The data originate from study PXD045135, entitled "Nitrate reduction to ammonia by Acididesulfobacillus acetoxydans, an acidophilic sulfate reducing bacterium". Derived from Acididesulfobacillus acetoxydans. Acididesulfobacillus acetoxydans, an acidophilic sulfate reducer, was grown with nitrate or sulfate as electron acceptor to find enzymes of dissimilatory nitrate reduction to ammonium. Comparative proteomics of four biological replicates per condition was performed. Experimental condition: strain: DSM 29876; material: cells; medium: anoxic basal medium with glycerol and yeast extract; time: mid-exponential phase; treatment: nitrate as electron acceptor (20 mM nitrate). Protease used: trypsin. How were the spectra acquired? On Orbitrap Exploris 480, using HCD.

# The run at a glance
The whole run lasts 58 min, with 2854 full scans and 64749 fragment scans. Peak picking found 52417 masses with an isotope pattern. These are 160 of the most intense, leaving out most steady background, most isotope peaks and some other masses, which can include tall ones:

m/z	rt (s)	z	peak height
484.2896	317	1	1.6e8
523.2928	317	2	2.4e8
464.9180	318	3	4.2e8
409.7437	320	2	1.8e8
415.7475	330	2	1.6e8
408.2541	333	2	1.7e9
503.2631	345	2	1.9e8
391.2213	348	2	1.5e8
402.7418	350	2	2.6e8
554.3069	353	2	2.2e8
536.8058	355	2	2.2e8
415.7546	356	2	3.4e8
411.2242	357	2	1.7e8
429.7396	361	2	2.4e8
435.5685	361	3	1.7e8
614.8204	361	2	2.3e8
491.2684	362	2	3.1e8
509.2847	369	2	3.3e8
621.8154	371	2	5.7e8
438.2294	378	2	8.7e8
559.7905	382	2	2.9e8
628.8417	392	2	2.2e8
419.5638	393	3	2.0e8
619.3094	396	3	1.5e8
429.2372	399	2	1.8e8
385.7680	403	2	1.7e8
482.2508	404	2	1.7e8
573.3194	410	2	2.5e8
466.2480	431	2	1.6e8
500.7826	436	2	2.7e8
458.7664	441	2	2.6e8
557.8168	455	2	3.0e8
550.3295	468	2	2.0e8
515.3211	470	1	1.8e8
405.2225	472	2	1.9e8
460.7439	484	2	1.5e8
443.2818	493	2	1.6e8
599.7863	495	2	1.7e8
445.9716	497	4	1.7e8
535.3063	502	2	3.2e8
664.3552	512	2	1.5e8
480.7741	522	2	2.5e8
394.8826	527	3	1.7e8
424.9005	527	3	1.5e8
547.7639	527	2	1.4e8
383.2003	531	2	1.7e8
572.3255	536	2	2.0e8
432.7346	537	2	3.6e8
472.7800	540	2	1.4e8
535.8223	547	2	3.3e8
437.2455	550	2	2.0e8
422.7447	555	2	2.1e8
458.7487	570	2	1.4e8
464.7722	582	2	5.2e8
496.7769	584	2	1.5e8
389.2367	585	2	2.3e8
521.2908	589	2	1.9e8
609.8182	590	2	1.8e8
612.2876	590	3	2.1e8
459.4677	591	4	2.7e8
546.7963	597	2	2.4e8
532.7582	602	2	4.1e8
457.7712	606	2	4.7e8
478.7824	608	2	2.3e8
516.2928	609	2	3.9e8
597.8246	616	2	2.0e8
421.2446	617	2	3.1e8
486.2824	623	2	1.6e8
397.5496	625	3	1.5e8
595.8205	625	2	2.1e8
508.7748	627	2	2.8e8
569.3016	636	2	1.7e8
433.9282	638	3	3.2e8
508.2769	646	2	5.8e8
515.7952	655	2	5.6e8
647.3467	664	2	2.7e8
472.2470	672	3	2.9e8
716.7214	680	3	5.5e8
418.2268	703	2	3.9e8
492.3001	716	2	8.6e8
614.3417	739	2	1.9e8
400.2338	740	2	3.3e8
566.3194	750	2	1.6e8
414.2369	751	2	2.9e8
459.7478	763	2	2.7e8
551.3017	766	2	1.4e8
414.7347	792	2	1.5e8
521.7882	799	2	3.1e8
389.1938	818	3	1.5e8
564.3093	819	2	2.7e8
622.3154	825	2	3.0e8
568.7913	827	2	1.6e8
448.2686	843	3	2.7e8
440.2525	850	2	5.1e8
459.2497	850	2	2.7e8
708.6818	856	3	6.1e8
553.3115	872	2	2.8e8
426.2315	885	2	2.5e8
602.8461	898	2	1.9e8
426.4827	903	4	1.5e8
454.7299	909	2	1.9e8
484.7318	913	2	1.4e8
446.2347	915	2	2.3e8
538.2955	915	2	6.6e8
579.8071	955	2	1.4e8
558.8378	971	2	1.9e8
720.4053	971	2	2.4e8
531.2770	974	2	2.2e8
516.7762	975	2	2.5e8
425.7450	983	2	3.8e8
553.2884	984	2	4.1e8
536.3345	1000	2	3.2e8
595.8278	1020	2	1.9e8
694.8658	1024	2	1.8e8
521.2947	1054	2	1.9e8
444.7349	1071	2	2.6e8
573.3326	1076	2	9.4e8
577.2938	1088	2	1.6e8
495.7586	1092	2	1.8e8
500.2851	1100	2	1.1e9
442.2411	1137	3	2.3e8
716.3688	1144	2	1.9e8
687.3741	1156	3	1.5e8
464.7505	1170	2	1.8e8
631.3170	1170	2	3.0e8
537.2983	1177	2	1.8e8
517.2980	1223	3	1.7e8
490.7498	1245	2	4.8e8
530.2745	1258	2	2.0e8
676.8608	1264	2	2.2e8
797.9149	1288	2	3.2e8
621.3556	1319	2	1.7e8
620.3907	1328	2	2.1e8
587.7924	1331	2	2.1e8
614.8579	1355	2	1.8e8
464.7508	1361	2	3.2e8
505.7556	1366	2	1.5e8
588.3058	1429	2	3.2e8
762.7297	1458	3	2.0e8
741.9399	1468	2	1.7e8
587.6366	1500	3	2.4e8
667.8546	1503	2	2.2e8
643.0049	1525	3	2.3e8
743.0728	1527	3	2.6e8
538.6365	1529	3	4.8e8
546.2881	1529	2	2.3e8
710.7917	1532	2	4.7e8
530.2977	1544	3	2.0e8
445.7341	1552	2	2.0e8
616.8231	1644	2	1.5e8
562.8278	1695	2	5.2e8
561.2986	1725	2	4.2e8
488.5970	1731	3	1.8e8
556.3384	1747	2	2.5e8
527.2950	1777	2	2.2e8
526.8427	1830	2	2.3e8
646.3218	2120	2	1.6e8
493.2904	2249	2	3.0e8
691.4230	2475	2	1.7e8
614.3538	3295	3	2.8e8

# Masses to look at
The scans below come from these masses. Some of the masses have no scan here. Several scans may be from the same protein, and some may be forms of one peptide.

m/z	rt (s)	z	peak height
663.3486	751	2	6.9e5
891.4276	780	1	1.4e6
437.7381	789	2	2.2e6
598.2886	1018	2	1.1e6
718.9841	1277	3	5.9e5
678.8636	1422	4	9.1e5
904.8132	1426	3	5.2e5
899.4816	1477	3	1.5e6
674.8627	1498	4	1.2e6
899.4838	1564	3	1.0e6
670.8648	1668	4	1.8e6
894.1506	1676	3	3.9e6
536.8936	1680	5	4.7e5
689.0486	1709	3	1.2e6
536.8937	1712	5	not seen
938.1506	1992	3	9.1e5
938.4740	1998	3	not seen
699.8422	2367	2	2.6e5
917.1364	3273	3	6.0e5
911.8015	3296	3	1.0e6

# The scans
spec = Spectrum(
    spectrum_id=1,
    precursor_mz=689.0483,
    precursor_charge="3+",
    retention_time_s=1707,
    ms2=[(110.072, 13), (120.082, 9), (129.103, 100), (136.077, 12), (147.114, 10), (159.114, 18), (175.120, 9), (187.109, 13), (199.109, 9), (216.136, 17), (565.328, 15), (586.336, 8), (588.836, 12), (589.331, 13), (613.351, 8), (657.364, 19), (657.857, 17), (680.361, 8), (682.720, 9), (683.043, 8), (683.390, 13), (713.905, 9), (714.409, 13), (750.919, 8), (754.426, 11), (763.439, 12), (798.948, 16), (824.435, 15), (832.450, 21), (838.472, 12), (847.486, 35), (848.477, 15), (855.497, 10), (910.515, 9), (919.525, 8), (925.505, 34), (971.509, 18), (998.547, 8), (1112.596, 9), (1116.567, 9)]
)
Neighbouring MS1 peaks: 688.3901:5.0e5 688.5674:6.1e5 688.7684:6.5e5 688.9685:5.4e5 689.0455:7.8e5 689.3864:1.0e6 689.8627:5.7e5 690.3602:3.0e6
Plausible peptides:
1. SKSVYLTDEGVKLAEQLGK, probable
Assigned peaks:
- 129.103: y1-H2O+
- 136.077: imm(Y)
- 147.114: y1+
- 159.114: y3++
- 187.109: y2-NH3+
- 199.109: b2-NH3+
- 216.136: b2+
- 586.336: y11++
- 683.043: p-H2O+++
- 750.919: y14++
- 832.450: y15++
- 925.505: y17++

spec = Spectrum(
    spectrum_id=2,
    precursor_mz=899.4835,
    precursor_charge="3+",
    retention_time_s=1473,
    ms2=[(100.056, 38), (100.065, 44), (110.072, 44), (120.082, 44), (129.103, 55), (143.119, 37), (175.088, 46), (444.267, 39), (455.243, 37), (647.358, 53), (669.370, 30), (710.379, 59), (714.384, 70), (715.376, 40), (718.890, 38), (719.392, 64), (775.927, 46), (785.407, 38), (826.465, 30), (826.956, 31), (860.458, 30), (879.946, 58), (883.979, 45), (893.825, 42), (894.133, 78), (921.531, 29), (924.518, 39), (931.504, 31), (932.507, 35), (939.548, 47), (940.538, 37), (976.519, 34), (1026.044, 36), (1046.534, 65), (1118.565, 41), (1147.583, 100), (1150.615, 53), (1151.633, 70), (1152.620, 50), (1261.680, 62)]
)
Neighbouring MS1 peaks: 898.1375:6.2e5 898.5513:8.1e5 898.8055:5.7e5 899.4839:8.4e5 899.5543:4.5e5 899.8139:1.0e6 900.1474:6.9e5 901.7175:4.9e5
Plausible peptides:
1. GIFHKDKLPNGQTLTDANVGQW[+15.9949]IK, outside chance
Assigned peaks:
- 110.072: imm(H)
- 120.082: imm(F)
- 129.103: y1-H2O+
- 143.119: a2+
- 444.267: y3-H2O+
- 455.243: b4+
- 647.358: y5+
- 710.379: b13-NH3++
- 718.890: b13++
- 719.392: b13++ isotope
- 826.465: b7+
- 860.458: y7+
- 921.531: b8-H2O+
- 931.504: y8+
- 932.507: y8+ isotope
- 939.548: b8+
- 1046.534: y9+
- 1147.583: y10+

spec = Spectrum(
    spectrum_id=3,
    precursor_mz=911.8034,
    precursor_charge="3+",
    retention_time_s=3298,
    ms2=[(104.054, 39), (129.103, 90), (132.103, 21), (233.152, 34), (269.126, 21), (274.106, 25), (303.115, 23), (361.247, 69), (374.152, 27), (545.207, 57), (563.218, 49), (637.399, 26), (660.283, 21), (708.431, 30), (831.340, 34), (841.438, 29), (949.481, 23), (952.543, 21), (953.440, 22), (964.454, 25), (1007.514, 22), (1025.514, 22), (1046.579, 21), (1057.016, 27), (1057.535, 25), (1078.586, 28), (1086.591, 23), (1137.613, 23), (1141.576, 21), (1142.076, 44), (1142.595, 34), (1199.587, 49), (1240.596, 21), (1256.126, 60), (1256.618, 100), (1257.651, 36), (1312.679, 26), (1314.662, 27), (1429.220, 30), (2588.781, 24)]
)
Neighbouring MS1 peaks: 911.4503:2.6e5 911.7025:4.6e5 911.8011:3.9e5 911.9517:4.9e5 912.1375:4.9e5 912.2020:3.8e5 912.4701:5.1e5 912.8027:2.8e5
Plausible peptides:
1. TGDASMPGNPALNSSDLANLVAYLKTL, probable
Assigned peaks:
- 104.054: imm(M)
- 132.103: y1+
- 233.152: y2+
- 269.126: internal PGN
- 274.106: b3+
- 361.247: y3+
- 545.207: b6-H2O+
- 563.218: b6+
- 637.399: y5+
- 708.431: y6+
- 831.340: b9+

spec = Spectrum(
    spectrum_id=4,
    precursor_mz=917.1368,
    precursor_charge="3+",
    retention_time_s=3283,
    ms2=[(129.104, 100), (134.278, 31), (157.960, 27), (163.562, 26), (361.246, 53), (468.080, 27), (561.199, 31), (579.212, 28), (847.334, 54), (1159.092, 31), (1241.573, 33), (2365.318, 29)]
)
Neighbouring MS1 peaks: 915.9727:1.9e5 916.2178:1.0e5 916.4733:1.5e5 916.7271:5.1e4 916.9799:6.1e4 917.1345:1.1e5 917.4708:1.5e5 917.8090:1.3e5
Compared with scan 3, the neutral mass is about 16.00 Da heavier. The peaks in common include scan 3's y3+. Moved by the same mass: that scan's b6+ to 579.212, b9+ to 847.334.
Plausible peptides:
1. TGDASM[+15.9949]PGNPALNSSDLANLVAYLKTL, uncertain
Assigned peaks:
- 361.246: y3+
- 561.199: b6-H2O+
- 579.212: b6+
- 847.334: b9+

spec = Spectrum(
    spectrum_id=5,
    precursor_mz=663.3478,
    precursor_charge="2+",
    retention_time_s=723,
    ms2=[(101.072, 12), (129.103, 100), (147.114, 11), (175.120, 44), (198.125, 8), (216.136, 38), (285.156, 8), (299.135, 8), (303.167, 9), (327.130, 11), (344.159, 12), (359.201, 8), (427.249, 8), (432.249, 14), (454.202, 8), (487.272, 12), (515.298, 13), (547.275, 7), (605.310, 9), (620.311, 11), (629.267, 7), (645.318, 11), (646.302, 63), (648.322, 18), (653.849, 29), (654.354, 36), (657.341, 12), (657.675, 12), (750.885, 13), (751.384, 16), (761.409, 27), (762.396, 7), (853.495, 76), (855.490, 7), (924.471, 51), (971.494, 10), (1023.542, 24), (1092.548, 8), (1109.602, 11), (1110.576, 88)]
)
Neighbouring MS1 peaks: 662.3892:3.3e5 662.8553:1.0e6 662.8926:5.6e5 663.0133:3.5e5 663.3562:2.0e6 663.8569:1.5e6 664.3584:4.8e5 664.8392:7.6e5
Plausible peptides:
1. SKSVYLTDEGVK, probable
Assigned peaks:
- 129.103: y1-H2O+
- 147.114: y1+
- 198.125: b2-H2O+
- 216.136: b2+
- 285.156: b3-H2O+
- 303.167: b3+
- 432.249: y4+
- 547.275: y5+
- 648.322: y6+
- 654.354: p-H2O++
- 761.409: y7+
- 924.471: y8+
- 1023.542: y9+
- 1110.576: y10+

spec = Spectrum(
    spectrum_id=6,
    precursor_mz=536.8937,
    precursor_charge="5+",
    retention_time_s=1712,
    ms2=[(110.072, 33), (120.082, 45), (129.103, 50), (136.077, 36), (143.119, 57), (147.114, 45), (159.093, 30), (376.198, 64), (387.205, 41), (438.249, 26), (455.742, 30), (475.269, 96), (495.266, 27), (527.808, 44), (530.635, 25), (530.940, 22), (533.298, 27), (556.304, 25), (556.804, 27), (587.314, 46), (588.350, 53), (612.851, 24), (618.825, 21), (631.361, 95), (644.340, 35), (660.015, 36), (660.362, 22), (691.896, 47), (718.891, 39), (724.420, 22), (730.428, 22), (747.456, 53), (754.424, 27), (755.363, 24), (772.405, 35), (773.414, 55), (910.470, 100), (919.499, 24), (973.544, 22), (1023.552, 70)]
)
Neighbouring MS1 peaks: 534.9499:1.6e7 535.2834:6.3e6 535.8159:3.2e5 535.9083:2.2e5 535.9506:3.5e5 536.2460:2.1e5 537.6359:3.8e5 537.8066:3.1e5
Plausible peptides:
1. GIFHKDKLPNGQTLTDANVGQWIK, uncertain
Assigned peaks:
- 110.072: imm(H)
- 120.082: imm(F)
- 129.103: y1-H2O+
- 143.119: a2+
- 147.114: y1+
- 159.093: imm(W)
- 533.298: p-H2O^5
- 631.361: y5+
- 718.891: b13++
- 730.428: y6+
- 910.470: b17-NH3++

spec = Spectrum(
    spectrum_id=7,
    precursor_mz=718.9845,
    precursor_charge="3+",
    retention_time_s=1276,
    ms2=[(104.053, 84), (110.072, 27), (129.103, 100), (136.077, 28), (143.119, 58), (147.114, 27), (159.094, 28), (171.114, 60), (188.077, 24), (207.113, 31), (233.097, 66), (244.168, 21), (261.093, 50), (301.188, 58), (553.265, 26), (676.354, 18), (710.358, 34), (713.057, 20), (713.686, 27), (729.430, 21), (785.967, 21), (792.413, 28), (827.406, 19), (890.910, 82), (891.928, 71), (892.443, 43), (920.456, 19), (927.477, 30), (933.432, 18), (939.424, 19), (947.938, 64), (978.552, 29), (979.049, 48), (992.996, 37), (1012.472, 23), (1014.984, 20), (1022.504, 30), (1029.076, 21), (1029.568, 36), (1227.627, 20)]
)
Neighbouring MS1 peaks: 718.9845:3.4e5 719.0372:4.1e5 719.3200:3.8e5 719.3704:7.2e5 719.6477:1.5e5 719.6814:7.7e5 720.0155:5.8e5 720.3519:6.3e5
Plausible peptides: unassigned

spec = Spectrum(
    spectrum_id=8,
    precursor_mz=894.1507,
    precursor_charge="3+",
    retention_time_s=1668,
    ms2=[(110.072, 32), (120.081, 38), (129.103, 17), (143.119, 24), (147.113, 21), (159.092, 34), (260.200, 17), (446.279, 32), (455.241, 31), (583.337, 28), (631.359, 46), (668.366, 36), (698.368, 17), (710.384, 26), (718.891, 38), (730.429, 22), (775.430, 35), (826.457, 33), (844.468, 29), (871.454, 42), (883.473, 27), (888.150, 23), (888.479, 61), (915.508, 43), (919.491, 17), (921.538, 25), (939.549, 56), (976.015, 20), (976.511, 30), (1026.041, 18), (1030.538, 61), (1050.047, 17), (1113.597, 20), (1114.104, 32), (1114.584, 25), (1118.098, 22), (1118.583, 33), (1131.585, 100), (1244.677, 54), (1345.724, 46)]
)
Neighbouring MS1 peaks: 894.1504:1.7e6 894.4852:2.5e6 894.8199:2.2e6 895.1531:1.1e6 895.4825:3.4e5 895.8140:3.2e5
Plausible peptides:
1. GIFHKDKLPNGQTLTDANVGQWIK, secure
Assigned peaks:
- 110.072: imm(H)
- 120.081: imm(F)
- 129.103: y1-H2O+
- 143.119: a2+
- 147.113: y1+
- 159.092: imm(W)
- 260.200: y2+
- 446.279: y3+
- 455.241: b4+
- 583.337: b5+
- 631.359: y5+
- 668.366: b12++
- 698.368: b6+
- 710.384: b13-NH3++
- 718.891: b13++
- 730.429: y6+
- 775.430: b14++
- 826.457: b7+
- 844.468: y7+
- 871.454: y16++
- 883.473: b16++
- 888.150: p-H2O+++
- 888.479: p-NH3+++
- 915.508: y8+
- 919.491: y17-NH3++
- 921.538: b8-H2O+
- 939.549: b8+
- 976.015: b18++
- 976.511: b18++ isotope
- 1030.538: y9+
- 1113.597: y20++
- 1114.104: y20++ isotope
- 1118.098: b21++
- 1131.585: y10+
- 1244.677: y11+
- 1345.724: y12+

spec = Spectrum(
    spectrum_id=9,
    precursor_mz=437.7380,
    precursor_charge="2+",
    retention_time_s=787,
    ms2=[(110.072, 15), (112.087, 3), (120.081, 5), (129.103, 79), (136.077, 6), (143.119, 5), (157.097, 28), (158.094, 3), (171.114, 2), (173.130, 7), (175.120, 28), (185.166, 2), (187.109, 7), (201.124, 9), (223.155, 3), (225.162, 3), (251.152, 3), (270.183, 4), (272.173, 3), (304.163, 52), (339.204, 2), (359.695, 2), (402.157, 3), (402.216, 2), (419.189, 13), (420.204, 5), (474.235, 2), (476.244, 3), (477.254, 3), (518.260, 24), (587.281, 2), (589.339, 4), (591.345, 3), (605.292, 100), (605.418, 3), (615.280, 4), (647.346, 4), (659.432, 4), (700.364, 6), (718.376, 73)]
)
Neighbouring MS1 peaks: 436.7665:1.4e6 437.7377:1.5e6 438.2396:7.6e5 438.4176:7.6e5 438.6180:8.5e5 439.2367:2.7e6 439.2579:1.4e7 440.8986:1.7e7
Plausible peptides:
1. GVLSVDER, secure
Assigned peaks:
- 112.087: imm(R-NH3)
- 129.103: a2+
- 157.097: b2+
- 158.094: y1-NH3+
- 173.130: internal LS-CO
- 175.120: y1+
- 187.109: internal SV
- 201.124: internal LS
- 270.183: b3+
- 304.163: y2+
- 339.204: b4-H2O+
- 359.695: y6++
- 419.189: y3+
- 518.260: y4+
- 587.281: y5-H2O+
- 605.292: y5+
- 718.376: y6+

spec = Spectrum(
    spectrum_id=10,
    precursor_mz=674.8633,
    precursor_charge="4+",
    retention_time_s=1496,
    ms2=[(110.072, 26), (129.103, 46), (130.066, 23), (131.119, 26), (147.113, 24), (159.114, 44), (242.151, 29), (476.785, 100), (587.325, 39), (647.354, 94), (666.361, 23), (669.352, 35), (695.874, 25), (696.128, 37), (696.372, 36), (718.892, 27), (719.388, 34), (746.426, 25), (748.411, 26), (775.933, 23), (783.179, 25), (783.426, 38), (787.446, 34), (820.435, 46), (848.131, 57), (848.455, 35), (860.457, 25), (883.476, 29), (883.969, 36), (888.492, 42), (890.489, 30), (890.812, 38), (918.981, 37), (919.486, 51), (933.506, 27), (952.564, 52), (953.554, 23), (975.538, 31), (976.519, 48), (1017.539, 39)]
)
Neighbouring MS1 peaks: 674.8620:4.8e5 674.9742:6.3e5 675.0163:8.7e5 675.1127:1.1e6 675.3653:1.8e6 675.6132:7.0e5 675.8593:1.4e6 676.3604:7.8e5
Plausible peptides:
1. GIFHKDKLPNGQTLTDANVGQW[+15.9949]IK, outside chance
Assigned peaks:
- 110.072: imm(H)
- 129.103: y1-H2O+
- 147.113: y1+
- 647.354: y5+
- 718.892: b13++
- 719.388: b13++ isotope
- 746.426: y6+
- 860.457: y7+
- 883.476: b16++
- 918.981: b17++
- 919.486: b17++ isotope

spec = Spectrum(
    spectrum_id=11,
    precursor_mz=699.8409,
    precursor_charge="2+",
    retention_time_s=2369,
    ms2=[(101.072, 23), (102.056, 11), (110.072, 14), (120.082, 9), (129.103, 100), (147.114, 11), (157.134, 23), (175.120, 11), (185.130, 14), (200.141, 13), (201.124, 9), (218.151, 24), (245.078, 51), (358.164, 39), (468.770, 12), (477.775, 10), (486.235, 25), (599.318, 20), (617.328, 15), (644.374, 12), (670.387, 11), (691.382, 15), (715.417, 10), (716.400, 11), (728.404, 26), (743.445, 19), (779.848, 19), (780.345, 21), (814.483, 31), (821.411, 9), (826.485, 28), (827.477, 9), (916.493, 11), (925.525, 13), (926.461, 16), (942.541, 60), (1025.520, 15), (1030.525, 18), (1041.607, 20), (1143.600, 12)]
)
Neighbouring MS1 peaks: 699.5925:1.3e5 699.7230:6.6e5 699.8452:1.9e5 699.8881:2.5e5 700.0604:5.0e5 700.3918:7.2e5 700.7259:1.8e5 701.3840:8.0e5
Plausible peptides: unknown

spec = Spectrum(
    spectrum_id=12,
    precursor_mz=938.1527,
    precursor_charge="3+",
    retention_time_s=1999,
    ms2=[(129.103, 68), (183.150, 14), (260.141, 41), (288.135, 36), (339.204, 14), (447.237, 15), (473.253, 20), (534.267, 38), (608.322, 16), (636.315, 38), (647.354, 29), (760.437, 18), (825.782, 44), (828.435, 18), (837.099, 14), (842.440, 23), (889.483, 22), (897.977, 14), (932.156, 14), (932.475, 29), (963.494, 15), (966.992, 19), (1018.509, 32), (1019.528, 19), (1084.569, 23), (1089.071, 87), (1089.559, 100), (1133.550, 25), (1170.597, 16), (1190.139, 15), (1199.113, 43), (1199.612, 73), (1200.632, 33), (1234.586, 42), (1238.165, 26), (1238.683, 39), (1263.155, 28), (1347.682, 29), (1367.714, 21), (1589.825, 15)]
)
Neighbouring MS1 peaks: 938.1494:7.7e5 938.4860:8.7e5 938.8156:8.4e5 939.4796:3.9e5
Plausible peptides:
1. TWKGYPFETINKLTDEELISGSQR, secure
Assigned peaks:
- 260.141: a2+
- 288.135: b2+
- 447.237: y4+
- 473.253: b4+
- 534.267: y5+
- 608.322: a5+
- 636.315: b5+
- 647.354: y6+
- 760.437: y7+
- 842.440: y22+++
- 889.483: y8+
- 897.977: b15++
- 932.156: p-H2O+++
- 932.475: p-NH3+++
- 966.992: y17++
- 1018.509: y9+
- 1089.071: y19++
- 1133.550: y10+
- 1170.597: y20++
- 1199.113: y21++
- 1199.612: y21++ isotope
- 1234.586: y11+
- 1263.155: y22++
- 1347.682: y12+
- 1589.825: y14+

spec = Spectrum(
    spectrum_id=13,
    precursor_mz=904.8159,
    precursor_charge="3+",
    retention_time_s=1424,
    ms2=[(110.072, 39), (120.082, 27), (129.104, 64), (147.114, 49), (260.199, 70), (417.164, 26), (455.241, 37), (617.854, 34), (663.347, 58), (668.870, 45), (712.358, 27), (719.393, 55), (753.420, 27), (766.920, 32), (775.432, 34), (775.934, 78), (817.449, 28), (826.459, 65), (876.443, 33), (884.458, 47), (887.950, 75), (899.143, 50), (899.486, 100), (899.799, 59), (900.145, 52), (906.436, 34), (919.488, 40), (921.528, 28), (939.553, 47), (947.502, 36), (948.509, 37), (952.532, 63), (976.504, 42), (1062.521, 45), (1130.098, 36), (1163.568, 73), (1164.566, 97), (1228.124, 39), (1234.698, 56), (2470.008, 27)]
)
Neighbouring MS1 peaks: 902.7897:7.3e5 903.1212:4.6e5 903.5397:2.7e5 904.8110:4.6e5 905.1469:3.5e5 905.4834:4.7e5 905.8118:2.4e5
Plausible peptides:
1. GIFHKDKLPNGQTLTDANVGQW[+31.9898]IK, uncertain
Assigned peaks:
- 110.072: imm(H)
- 120.082: imm(F)
- 129.104: y1-H2O+
- 147.114: y1+
- 260.199: y2+
- 455.241: b4+
- 663.347: y5+
- 766.920: b14-NH3++
- 775.432: b14++
- 817.449: b15-NH3++
- 826.459: b7+
- 876.443: y7+
- 899.143: p-NH3+++
- 921.528: b8-H2O+
- 939.553: b8+
- 947.502: y8+
- 948.509: y8+ isotope
- 1062.521: y9+
- 1163.568: y10+
- 1164.566: y10+ isotope

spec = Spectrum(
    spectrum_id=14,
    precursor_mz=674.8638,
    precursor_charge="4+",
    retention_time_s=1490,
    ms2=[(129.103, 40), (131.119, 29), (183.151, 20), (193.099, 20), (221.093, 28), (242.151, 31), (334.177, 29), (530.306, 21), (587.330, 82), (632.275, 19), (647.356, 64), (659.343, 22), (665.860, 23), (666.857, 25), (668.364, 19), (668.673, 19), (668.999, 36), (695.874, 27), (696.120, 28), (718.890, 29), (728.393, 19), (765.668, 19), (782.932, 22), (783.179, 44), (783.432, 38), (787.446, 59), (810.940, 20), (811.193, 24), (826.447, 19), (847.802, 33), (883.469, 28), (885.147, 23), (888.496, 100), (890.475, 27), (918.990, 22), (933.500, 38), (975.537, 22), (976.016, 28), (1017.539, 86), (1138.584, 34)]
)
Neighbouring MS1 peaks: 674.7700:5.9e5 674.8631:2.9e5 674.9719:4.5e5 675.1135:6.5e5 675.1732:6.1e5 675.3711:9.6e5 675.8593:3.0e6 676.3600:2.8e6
Plausible peptides:
1. GIFHKDKLPNGQTLTDANVGQW[+15.9949]IK, outside chance
Assigned peaks:
- 129.103: y1-H2O+
- 647.356: y5+
- 668.364: b12++
- 718.890: b13++
- 883.469: b16++
- 918.990: b17++
- 976.016: b18++

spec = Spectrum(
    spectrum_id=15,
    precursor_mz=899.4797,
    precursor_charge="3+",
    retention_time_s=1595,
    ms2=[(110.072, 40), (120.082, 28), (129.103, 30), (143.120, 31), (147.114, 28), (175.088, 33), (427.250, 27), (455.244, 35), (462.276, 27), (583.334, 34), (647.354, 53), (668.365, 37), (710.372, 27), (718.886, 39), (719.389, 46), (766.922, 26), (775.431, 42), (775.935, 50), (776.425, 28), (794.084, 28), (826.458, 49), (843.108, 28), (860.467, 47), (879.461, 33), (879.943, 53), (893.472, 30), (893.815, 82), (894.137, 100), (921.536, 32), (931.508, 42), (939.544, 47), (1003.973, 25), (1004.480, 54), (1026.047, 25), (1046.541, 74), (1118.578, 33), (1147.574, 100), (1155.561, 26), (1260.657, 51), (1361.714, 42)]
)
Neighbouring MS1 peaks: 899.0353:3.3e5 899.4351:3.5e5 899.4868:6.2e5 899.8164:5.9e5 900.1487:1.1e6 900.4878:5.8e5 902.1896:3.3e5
Against scan 8, the neutral mass is about 15.99 Da heavier. Recurring here: scan 8's b4+, b5+, b7+, b8+, b12++, b13++, b14++ and y1+. Moved by the same mass: scan 8's y3+ to 462.276, y5+ to 647.354, y7+ to 860.467, y8+ to 931.508, y9+ to 1046.541.
Plausible peptides:
1. GIFHKDKLPNGQTLTDANVGQW[+15.9949]IK, favoured
Assigned peaks:
- 110.072: imm(H)
- 120.082: imm(F)
- 129.103: y1-H2O+
- 143.120: a2+
- 147.114: y1+
- 427.250: a4+
- 455.244: b4+
- 462.276: y3+
- 583.334: b5+
- 647.354: y5+
- 668.365: b12++
- 710.372: b13-NH3++
- 718.886: b13++
- 719.389: b13++ isotope
- 766.922: b14-NH3++
- 775.431: b14++
- 775.935: b14++ isotope
- 826.458: b7+
- 860.467: y7+
- 879.461: y16++
- 893.472: p-H2O+++
- 893.815: p-NH3+++
- 921.536: b8-H2O+
- 931.508: y8+
- 939.544: b8+
- 1046.541: y9+
- 1147.574: y10+
- 1260.657: y11+
- 1361.714: y12+

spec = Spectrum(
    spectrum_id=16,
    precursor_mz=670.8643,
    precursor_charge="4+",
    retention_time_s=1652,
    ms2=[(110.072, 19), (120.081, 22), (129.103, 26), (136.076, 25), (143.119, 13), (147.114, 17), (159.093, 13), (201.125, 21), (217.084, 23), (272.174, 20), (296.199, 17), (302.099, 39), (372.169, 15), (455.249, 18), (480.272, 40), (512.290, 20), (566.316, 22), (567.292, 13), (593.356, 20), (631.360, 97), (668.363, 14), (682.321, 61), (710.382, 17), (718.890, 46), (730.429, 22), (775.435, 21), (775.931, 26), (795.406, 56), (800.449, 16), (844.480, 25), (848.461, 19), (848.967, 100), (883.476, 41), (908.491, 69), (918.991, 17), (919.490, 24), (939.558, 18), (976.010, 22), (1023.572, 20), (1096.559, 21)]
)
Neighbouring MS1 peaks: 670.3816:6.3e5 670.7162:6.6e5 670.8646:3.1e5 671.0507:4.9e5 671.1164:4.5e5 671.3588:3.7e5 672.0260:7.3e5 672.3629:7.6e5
The same neutral mass as scan 8, in a different charge state and at about the same time. The peaks in common include that scan's b13++, b14++, b16++, b18++, y1+, y5+, y6+ and y7+.
Plausible peptides:
1. GIFHKDKLPNGQTLTDANVGQWIK, probable
Assigned peaks:
- 110.072: imm(H)
- 120.081: imm(F)
- 129.103: y1-H2O+
- 143.119: a2+
- 147.114: y1+
- 159.093: imm(W)
- 217.084: internal TD
- 372.169: internal GQW
- 455.249: b4+
- 566.316: b5-NH3+
- 631.360: y5+
- 668.363: b12++
- 710.382: b13-NH3++
- 718.890: b13++
- 730.429: y6+
- 775.435: b14++
- 775.931: b14++ isotope
- 844.480: y7+
- 883.476: b16++
- 918.991: b17++
- 919.490: y17-NH3++
- 939.558: b8+
- 976.010: b18++
Likely co-fragmented peptide: DEGMLIDATYGR [z=2] - b3+ 302.099, y5+ 567.292, y6+ 682.321, y7+ 795.406, y8+ 908.491, y10+ 1096.559

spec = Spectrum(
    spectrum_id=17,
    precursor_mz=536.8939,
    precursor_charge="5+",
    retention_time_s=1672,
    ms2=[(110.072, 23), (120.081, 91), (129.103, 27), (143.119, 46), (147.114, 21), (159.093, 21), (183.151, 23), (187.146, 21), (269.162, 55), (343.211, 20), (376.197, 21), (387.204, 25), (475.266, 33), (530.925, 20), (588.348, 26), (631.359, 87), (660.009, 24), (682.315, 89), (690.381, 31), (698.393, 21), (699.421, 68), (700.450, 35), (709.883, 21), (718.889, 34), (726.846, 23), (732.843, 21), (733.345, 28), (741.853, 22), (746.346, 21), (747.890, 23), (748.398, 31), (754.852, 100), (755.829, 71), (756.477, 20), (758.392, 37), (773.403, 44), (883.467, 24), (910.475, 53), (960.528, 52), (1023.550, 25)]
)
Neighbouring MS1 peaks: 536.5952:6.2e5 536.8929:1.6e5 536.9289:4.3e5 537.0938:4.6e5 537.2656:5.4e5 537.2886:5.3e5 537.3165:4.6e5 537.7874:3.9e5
The same neutral mass as scan 8, at another charge and at about the same time. The peaks in common include scan 8's b13++, b16++, y1+ and y5+.
Plausible peptides:
1. GIFHKDKLPNGQTLTDANVGQWIK, uncertain
Assigned peaks:
- 110.072: imm(H)
- 120.081: imm(F)
- 129.103: y1-H2O+
- 143.119: a2+
- 147.114: y1+
- 159.093: imm(W)
- 631.359: y5+
- 709.883: b13-H2O++
- 718.889: b13++
- 883.467: b16++
- 910.475: b17-NH3++

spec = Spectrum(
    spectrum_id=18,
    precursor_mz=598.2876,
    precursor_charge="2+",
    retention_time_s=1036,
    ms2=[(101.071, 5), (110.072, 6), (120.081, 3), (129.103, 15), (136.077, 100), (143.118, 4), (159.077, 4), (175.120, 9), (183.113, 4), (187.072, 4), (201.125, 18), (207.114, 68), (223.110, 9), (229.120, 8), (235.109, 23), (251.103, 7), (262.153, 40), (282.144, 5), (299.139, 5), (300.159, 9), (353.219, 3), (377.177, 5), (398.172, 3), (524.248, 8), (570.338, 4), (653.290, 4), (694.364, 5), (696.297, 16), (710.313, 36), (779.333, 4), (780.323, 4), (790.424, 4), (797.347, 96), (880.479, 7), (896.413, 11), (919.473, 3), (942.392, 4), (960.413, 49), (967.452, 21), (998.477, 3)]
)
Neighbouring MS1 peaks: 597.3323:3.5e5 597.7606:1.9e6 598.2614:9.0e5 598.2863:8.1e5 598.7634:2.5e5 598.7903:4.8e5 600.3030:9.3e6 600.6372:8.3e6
Plausible peptides:
1. EVAVTGFDDSR, secure
Assigned peaks:
- 120.081: imm(F)
- 175.120: y1+
- 201.125: a2+
- 229.120: b2+
- 262.153: y2+
- 282.144: b3-H2O+
- 300.159: b3+
- 377.177: y3+
- 696.297: y6+
- 779.333: y7-H2O+
- 780.323: y7-NH3+
- 797.347: y7+
- 896.413: y8+
- 967.452: y9+
Likely co-fragmented peptide: AYYSGEFDSR [z=2] - b2+ 235.109, b3+ 398.172, y4+ 524.248, y5+ 653.290, y6+ 710.313, y8+ 960.413

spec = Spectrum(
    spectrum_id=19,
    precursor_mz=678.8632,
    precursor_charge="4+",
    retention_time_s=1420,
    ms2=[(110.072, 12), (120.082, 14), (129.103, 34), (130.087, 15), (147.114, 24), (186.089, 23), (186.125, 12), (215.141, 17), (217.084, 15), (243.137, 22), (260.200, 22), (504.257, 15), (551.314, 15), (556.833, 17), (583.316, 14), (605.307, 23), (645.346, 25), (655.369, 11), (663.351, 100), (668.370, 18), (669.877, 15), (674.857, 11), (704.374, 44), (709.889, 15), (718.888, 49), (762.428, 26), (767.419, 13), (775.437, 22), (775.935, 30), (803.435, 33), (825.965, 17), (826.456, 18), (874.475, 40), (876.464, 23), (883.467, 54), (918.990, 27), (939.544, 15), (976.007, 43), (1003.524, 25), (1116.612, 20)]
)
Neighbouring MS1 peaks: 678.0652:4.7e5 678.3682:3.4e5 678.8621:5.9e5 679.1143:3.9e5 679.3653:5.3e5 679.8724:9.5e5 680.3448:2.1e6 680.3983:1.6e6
Compared with scan 8, this peptide measures about 31.99 Da heavier. The peaks in common include that scan's b8+, b12++, b13++, b14++, b16++, b18++, y1+ and y2+. Moved by the same mass: scan 8's y5+ to 663.351, y6+ to 762.428, y7+ to 876.464.
Plausible peptides:
1. GIFHKDKLPNGQTLTDANVGQW[+31.9898]IK, probable
Assigned peaks:
- 110.072: imm(H)
- 120.082: imm(F)
- 129.103: y1-H2O+
- 130.087: y1-NH3+
- 147.114: y1+
- 186.089: internal GQ
- 215.141: internal TL
- 217.084: internal TD
- 260.200: y2+
- 663.351: y5+
- 668.370: b12++
- 709.889: b13-H2O++
- 718.888: b13++
- 762.428: y6+
- 775.437: b14++
- 775.935: b14++ isotope
- 825.965: b15++
- 826.456: b7+
- 874.475: b16-H2O++
- 876.464: y7+
- 883.467: b16++
- 918.990: b17++
- 939.544: b8+
- 976.007: b18++

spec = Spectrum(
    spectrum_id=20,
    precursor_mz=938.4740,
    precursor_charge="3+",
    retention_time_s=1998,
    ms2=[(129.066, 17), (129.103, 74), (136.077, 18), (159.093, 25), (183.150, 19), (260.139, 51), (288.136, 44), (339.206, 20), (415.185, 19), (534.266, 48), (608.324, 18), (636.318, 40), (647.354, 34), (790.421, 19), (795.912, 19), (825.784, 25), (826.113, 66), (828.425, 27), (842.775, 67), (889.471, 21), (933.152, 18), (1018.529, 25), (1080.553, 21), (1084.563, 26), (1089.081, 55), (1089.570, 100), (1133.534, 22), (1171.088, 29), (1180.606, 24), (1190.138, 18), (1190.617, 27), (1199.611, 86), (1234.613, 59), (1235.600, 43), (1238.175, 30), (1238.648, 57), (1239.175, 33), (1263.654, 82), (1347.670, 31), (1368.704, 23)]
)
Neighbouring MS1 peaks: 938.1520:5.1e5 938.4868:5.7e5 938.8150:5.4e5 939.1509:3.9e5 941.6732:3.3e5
Against scan 12, the neutral mass is about 0.96 Da heavier. Recurring here: that scan's b5+, y5+, y6+, y8+, y9+, y10+, y11+ and y12+. Moved by the same mass, divided by the ion's charge: scan 12's y19++ to 1089.570, y20++ to 1171.088, y21++ to 1199.611, y22++ to 1263.654, y22+++ to 842.775.
Plausible peptides:
1. TWKGYPFETIN[+0.9840]KLTDEELISGSQR, probable
Assigned peaks:
- 136.077: imm(Y)
- 159.093: imm(W)
- 260.139: a2+
- 288.136: b2+
- 534.266: y5+
- 608.324: a5+
- 636.318: b5+
- 647.354: y6+
- 790.421: b13++
- 795.912: y14++
- 842.775: y22+++
- 889.471: y8+
- 1018.529: y9+
- 1080.553: y19-H2O++
- 1089.570: y19++
- 1133.534: y10+
- 1171.088: y20++
- 1190.617: y21-H2O++
- 1199.611: y21++
- 1234.613: y11+
- 1263.654: y22++
- 1347.670: y12+

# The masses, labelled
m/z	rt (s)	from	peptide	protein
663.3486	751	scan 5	SKSVYLTDEGVK	Winged helix-turn-helix DNA-binding domain protein (A0A8S0W1V4)
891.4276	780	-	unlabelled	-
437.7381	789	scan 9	GVLSVDER	Spo11/DNA topoisomerase VI subunit A (A0A8S0WY96)
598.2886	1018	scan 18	EVAVTGFDDSR	Arabinose metabolism transcriptional repressor (A0A8S0Y2H1)
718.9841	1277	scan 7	unlabelled	-
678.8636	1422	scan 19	GIFHKDKLPNGQTLTDANVGQW[+31.9898]IK	Cytochrome C oxidase, cbb3-type, subunit III (A0A8S0W1X0)
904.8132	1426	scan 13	GIFHKDKLPNGQTLTDANVGQW[+31.9898]IK (only a guess)	Cytochrome C oxidase, cbb3-type, subunit III (A0A8S0W1X0), if the peptide is right
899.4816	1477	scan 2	GIFHKDKLPNGQTLTDANVGQW[+15.9949]IK (only a guess)	Cytochrome C oxidase, cbb3-type, subunit III (A0A8S0W1X0), if the peptide is right
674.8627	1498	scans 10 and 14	GIFHKDKLPNGQTLTDANVGQW[+15.9949]IK (only a guess)	Cytochrome C oxidase, cbb3-type, subunit III (A0A8S0W1X0), if the peptide is right
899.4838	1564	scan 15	GIFHKDKLPNGQTLTDANVGQW[+15.9949]IK (uncertain)	Cytochrome C oxidase, cbb3-type, subunit III (A0A8S0W1X0), if the peptide is right
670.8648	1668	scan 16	GIFHKDKLPNGQTLTDANVGQWIK	Cytochrome C oxidase, cbb3-type, subunit III (A0A8S0W1X0)
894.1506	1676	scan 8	GIFHKDKLPNGQTLTDANVGQWIK	Cytochrome C oxidase, cbb3-type, subunit III (A0A8S0W1X0)
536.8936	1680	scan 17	GIFHKDKLPNGQTLTDANVGQWIK (uncertain)	Cytochrome C oxidase, cbb3-type, subunit III (A0A8S0W1X0), if the peptide is right
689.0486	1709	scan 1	SKSVYLTDEGVKLAEQLGK	Winged helix-turn-helix DNA-binding domain protein (A0A8S0W1V4)
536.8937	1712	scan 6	GIFHKDKLPNGQTLTDANVGQWIK (uncertain)	Cytochrome C oxidase, cbb3-type, subunit III (A0A8S0W1X0), if the peptide is right
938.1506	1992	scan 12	TWKGYPFETINKLTDEELISGSQR	Winged helix-turn-helix DNA-binding domain protein (A0A8S0W1V4)
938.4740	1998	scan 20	TWKGYPFETIN[+0.9840]KLTDEELISGSQR	Winged helix-turn-helix DNA-binding domain protein (A0A8S0W1V4)
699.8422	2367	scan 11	unlabelled	-
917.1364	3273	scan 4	TGDASM[+15.9949]PGNPALNSSDLANLVAYLKTL (uncertain)	Cytochrome C oxidase, cbb3-type, subunit III (A0A8S0W1X0), if the peptide is right
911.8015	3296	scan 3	TGDASMPGNPALNSSDLANLVAYLKTL	Cytochrome C oxidase, cbb3-type, subunit III (A0A8S0W1X0)

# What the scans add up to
- Scans 1, 5, 12 and 20: 3 peptides of Winged helix-turn-helix DNA-binding domain protein (DEACI_0401, A0A8S0W1V4). These scans cover residues 31-73 of its 82 residues.
- Scans 3, 8, 16 and 19: 2 peptides of Cytochrome C oxidase, cbb3-type, subunit III (DEACI_0717, A0A8S0W1X0). These scans cover residues 91-141 of its 141 residues. Scans 2, 4, 6, 10, 13, 14, 15 and 17 may belong here too.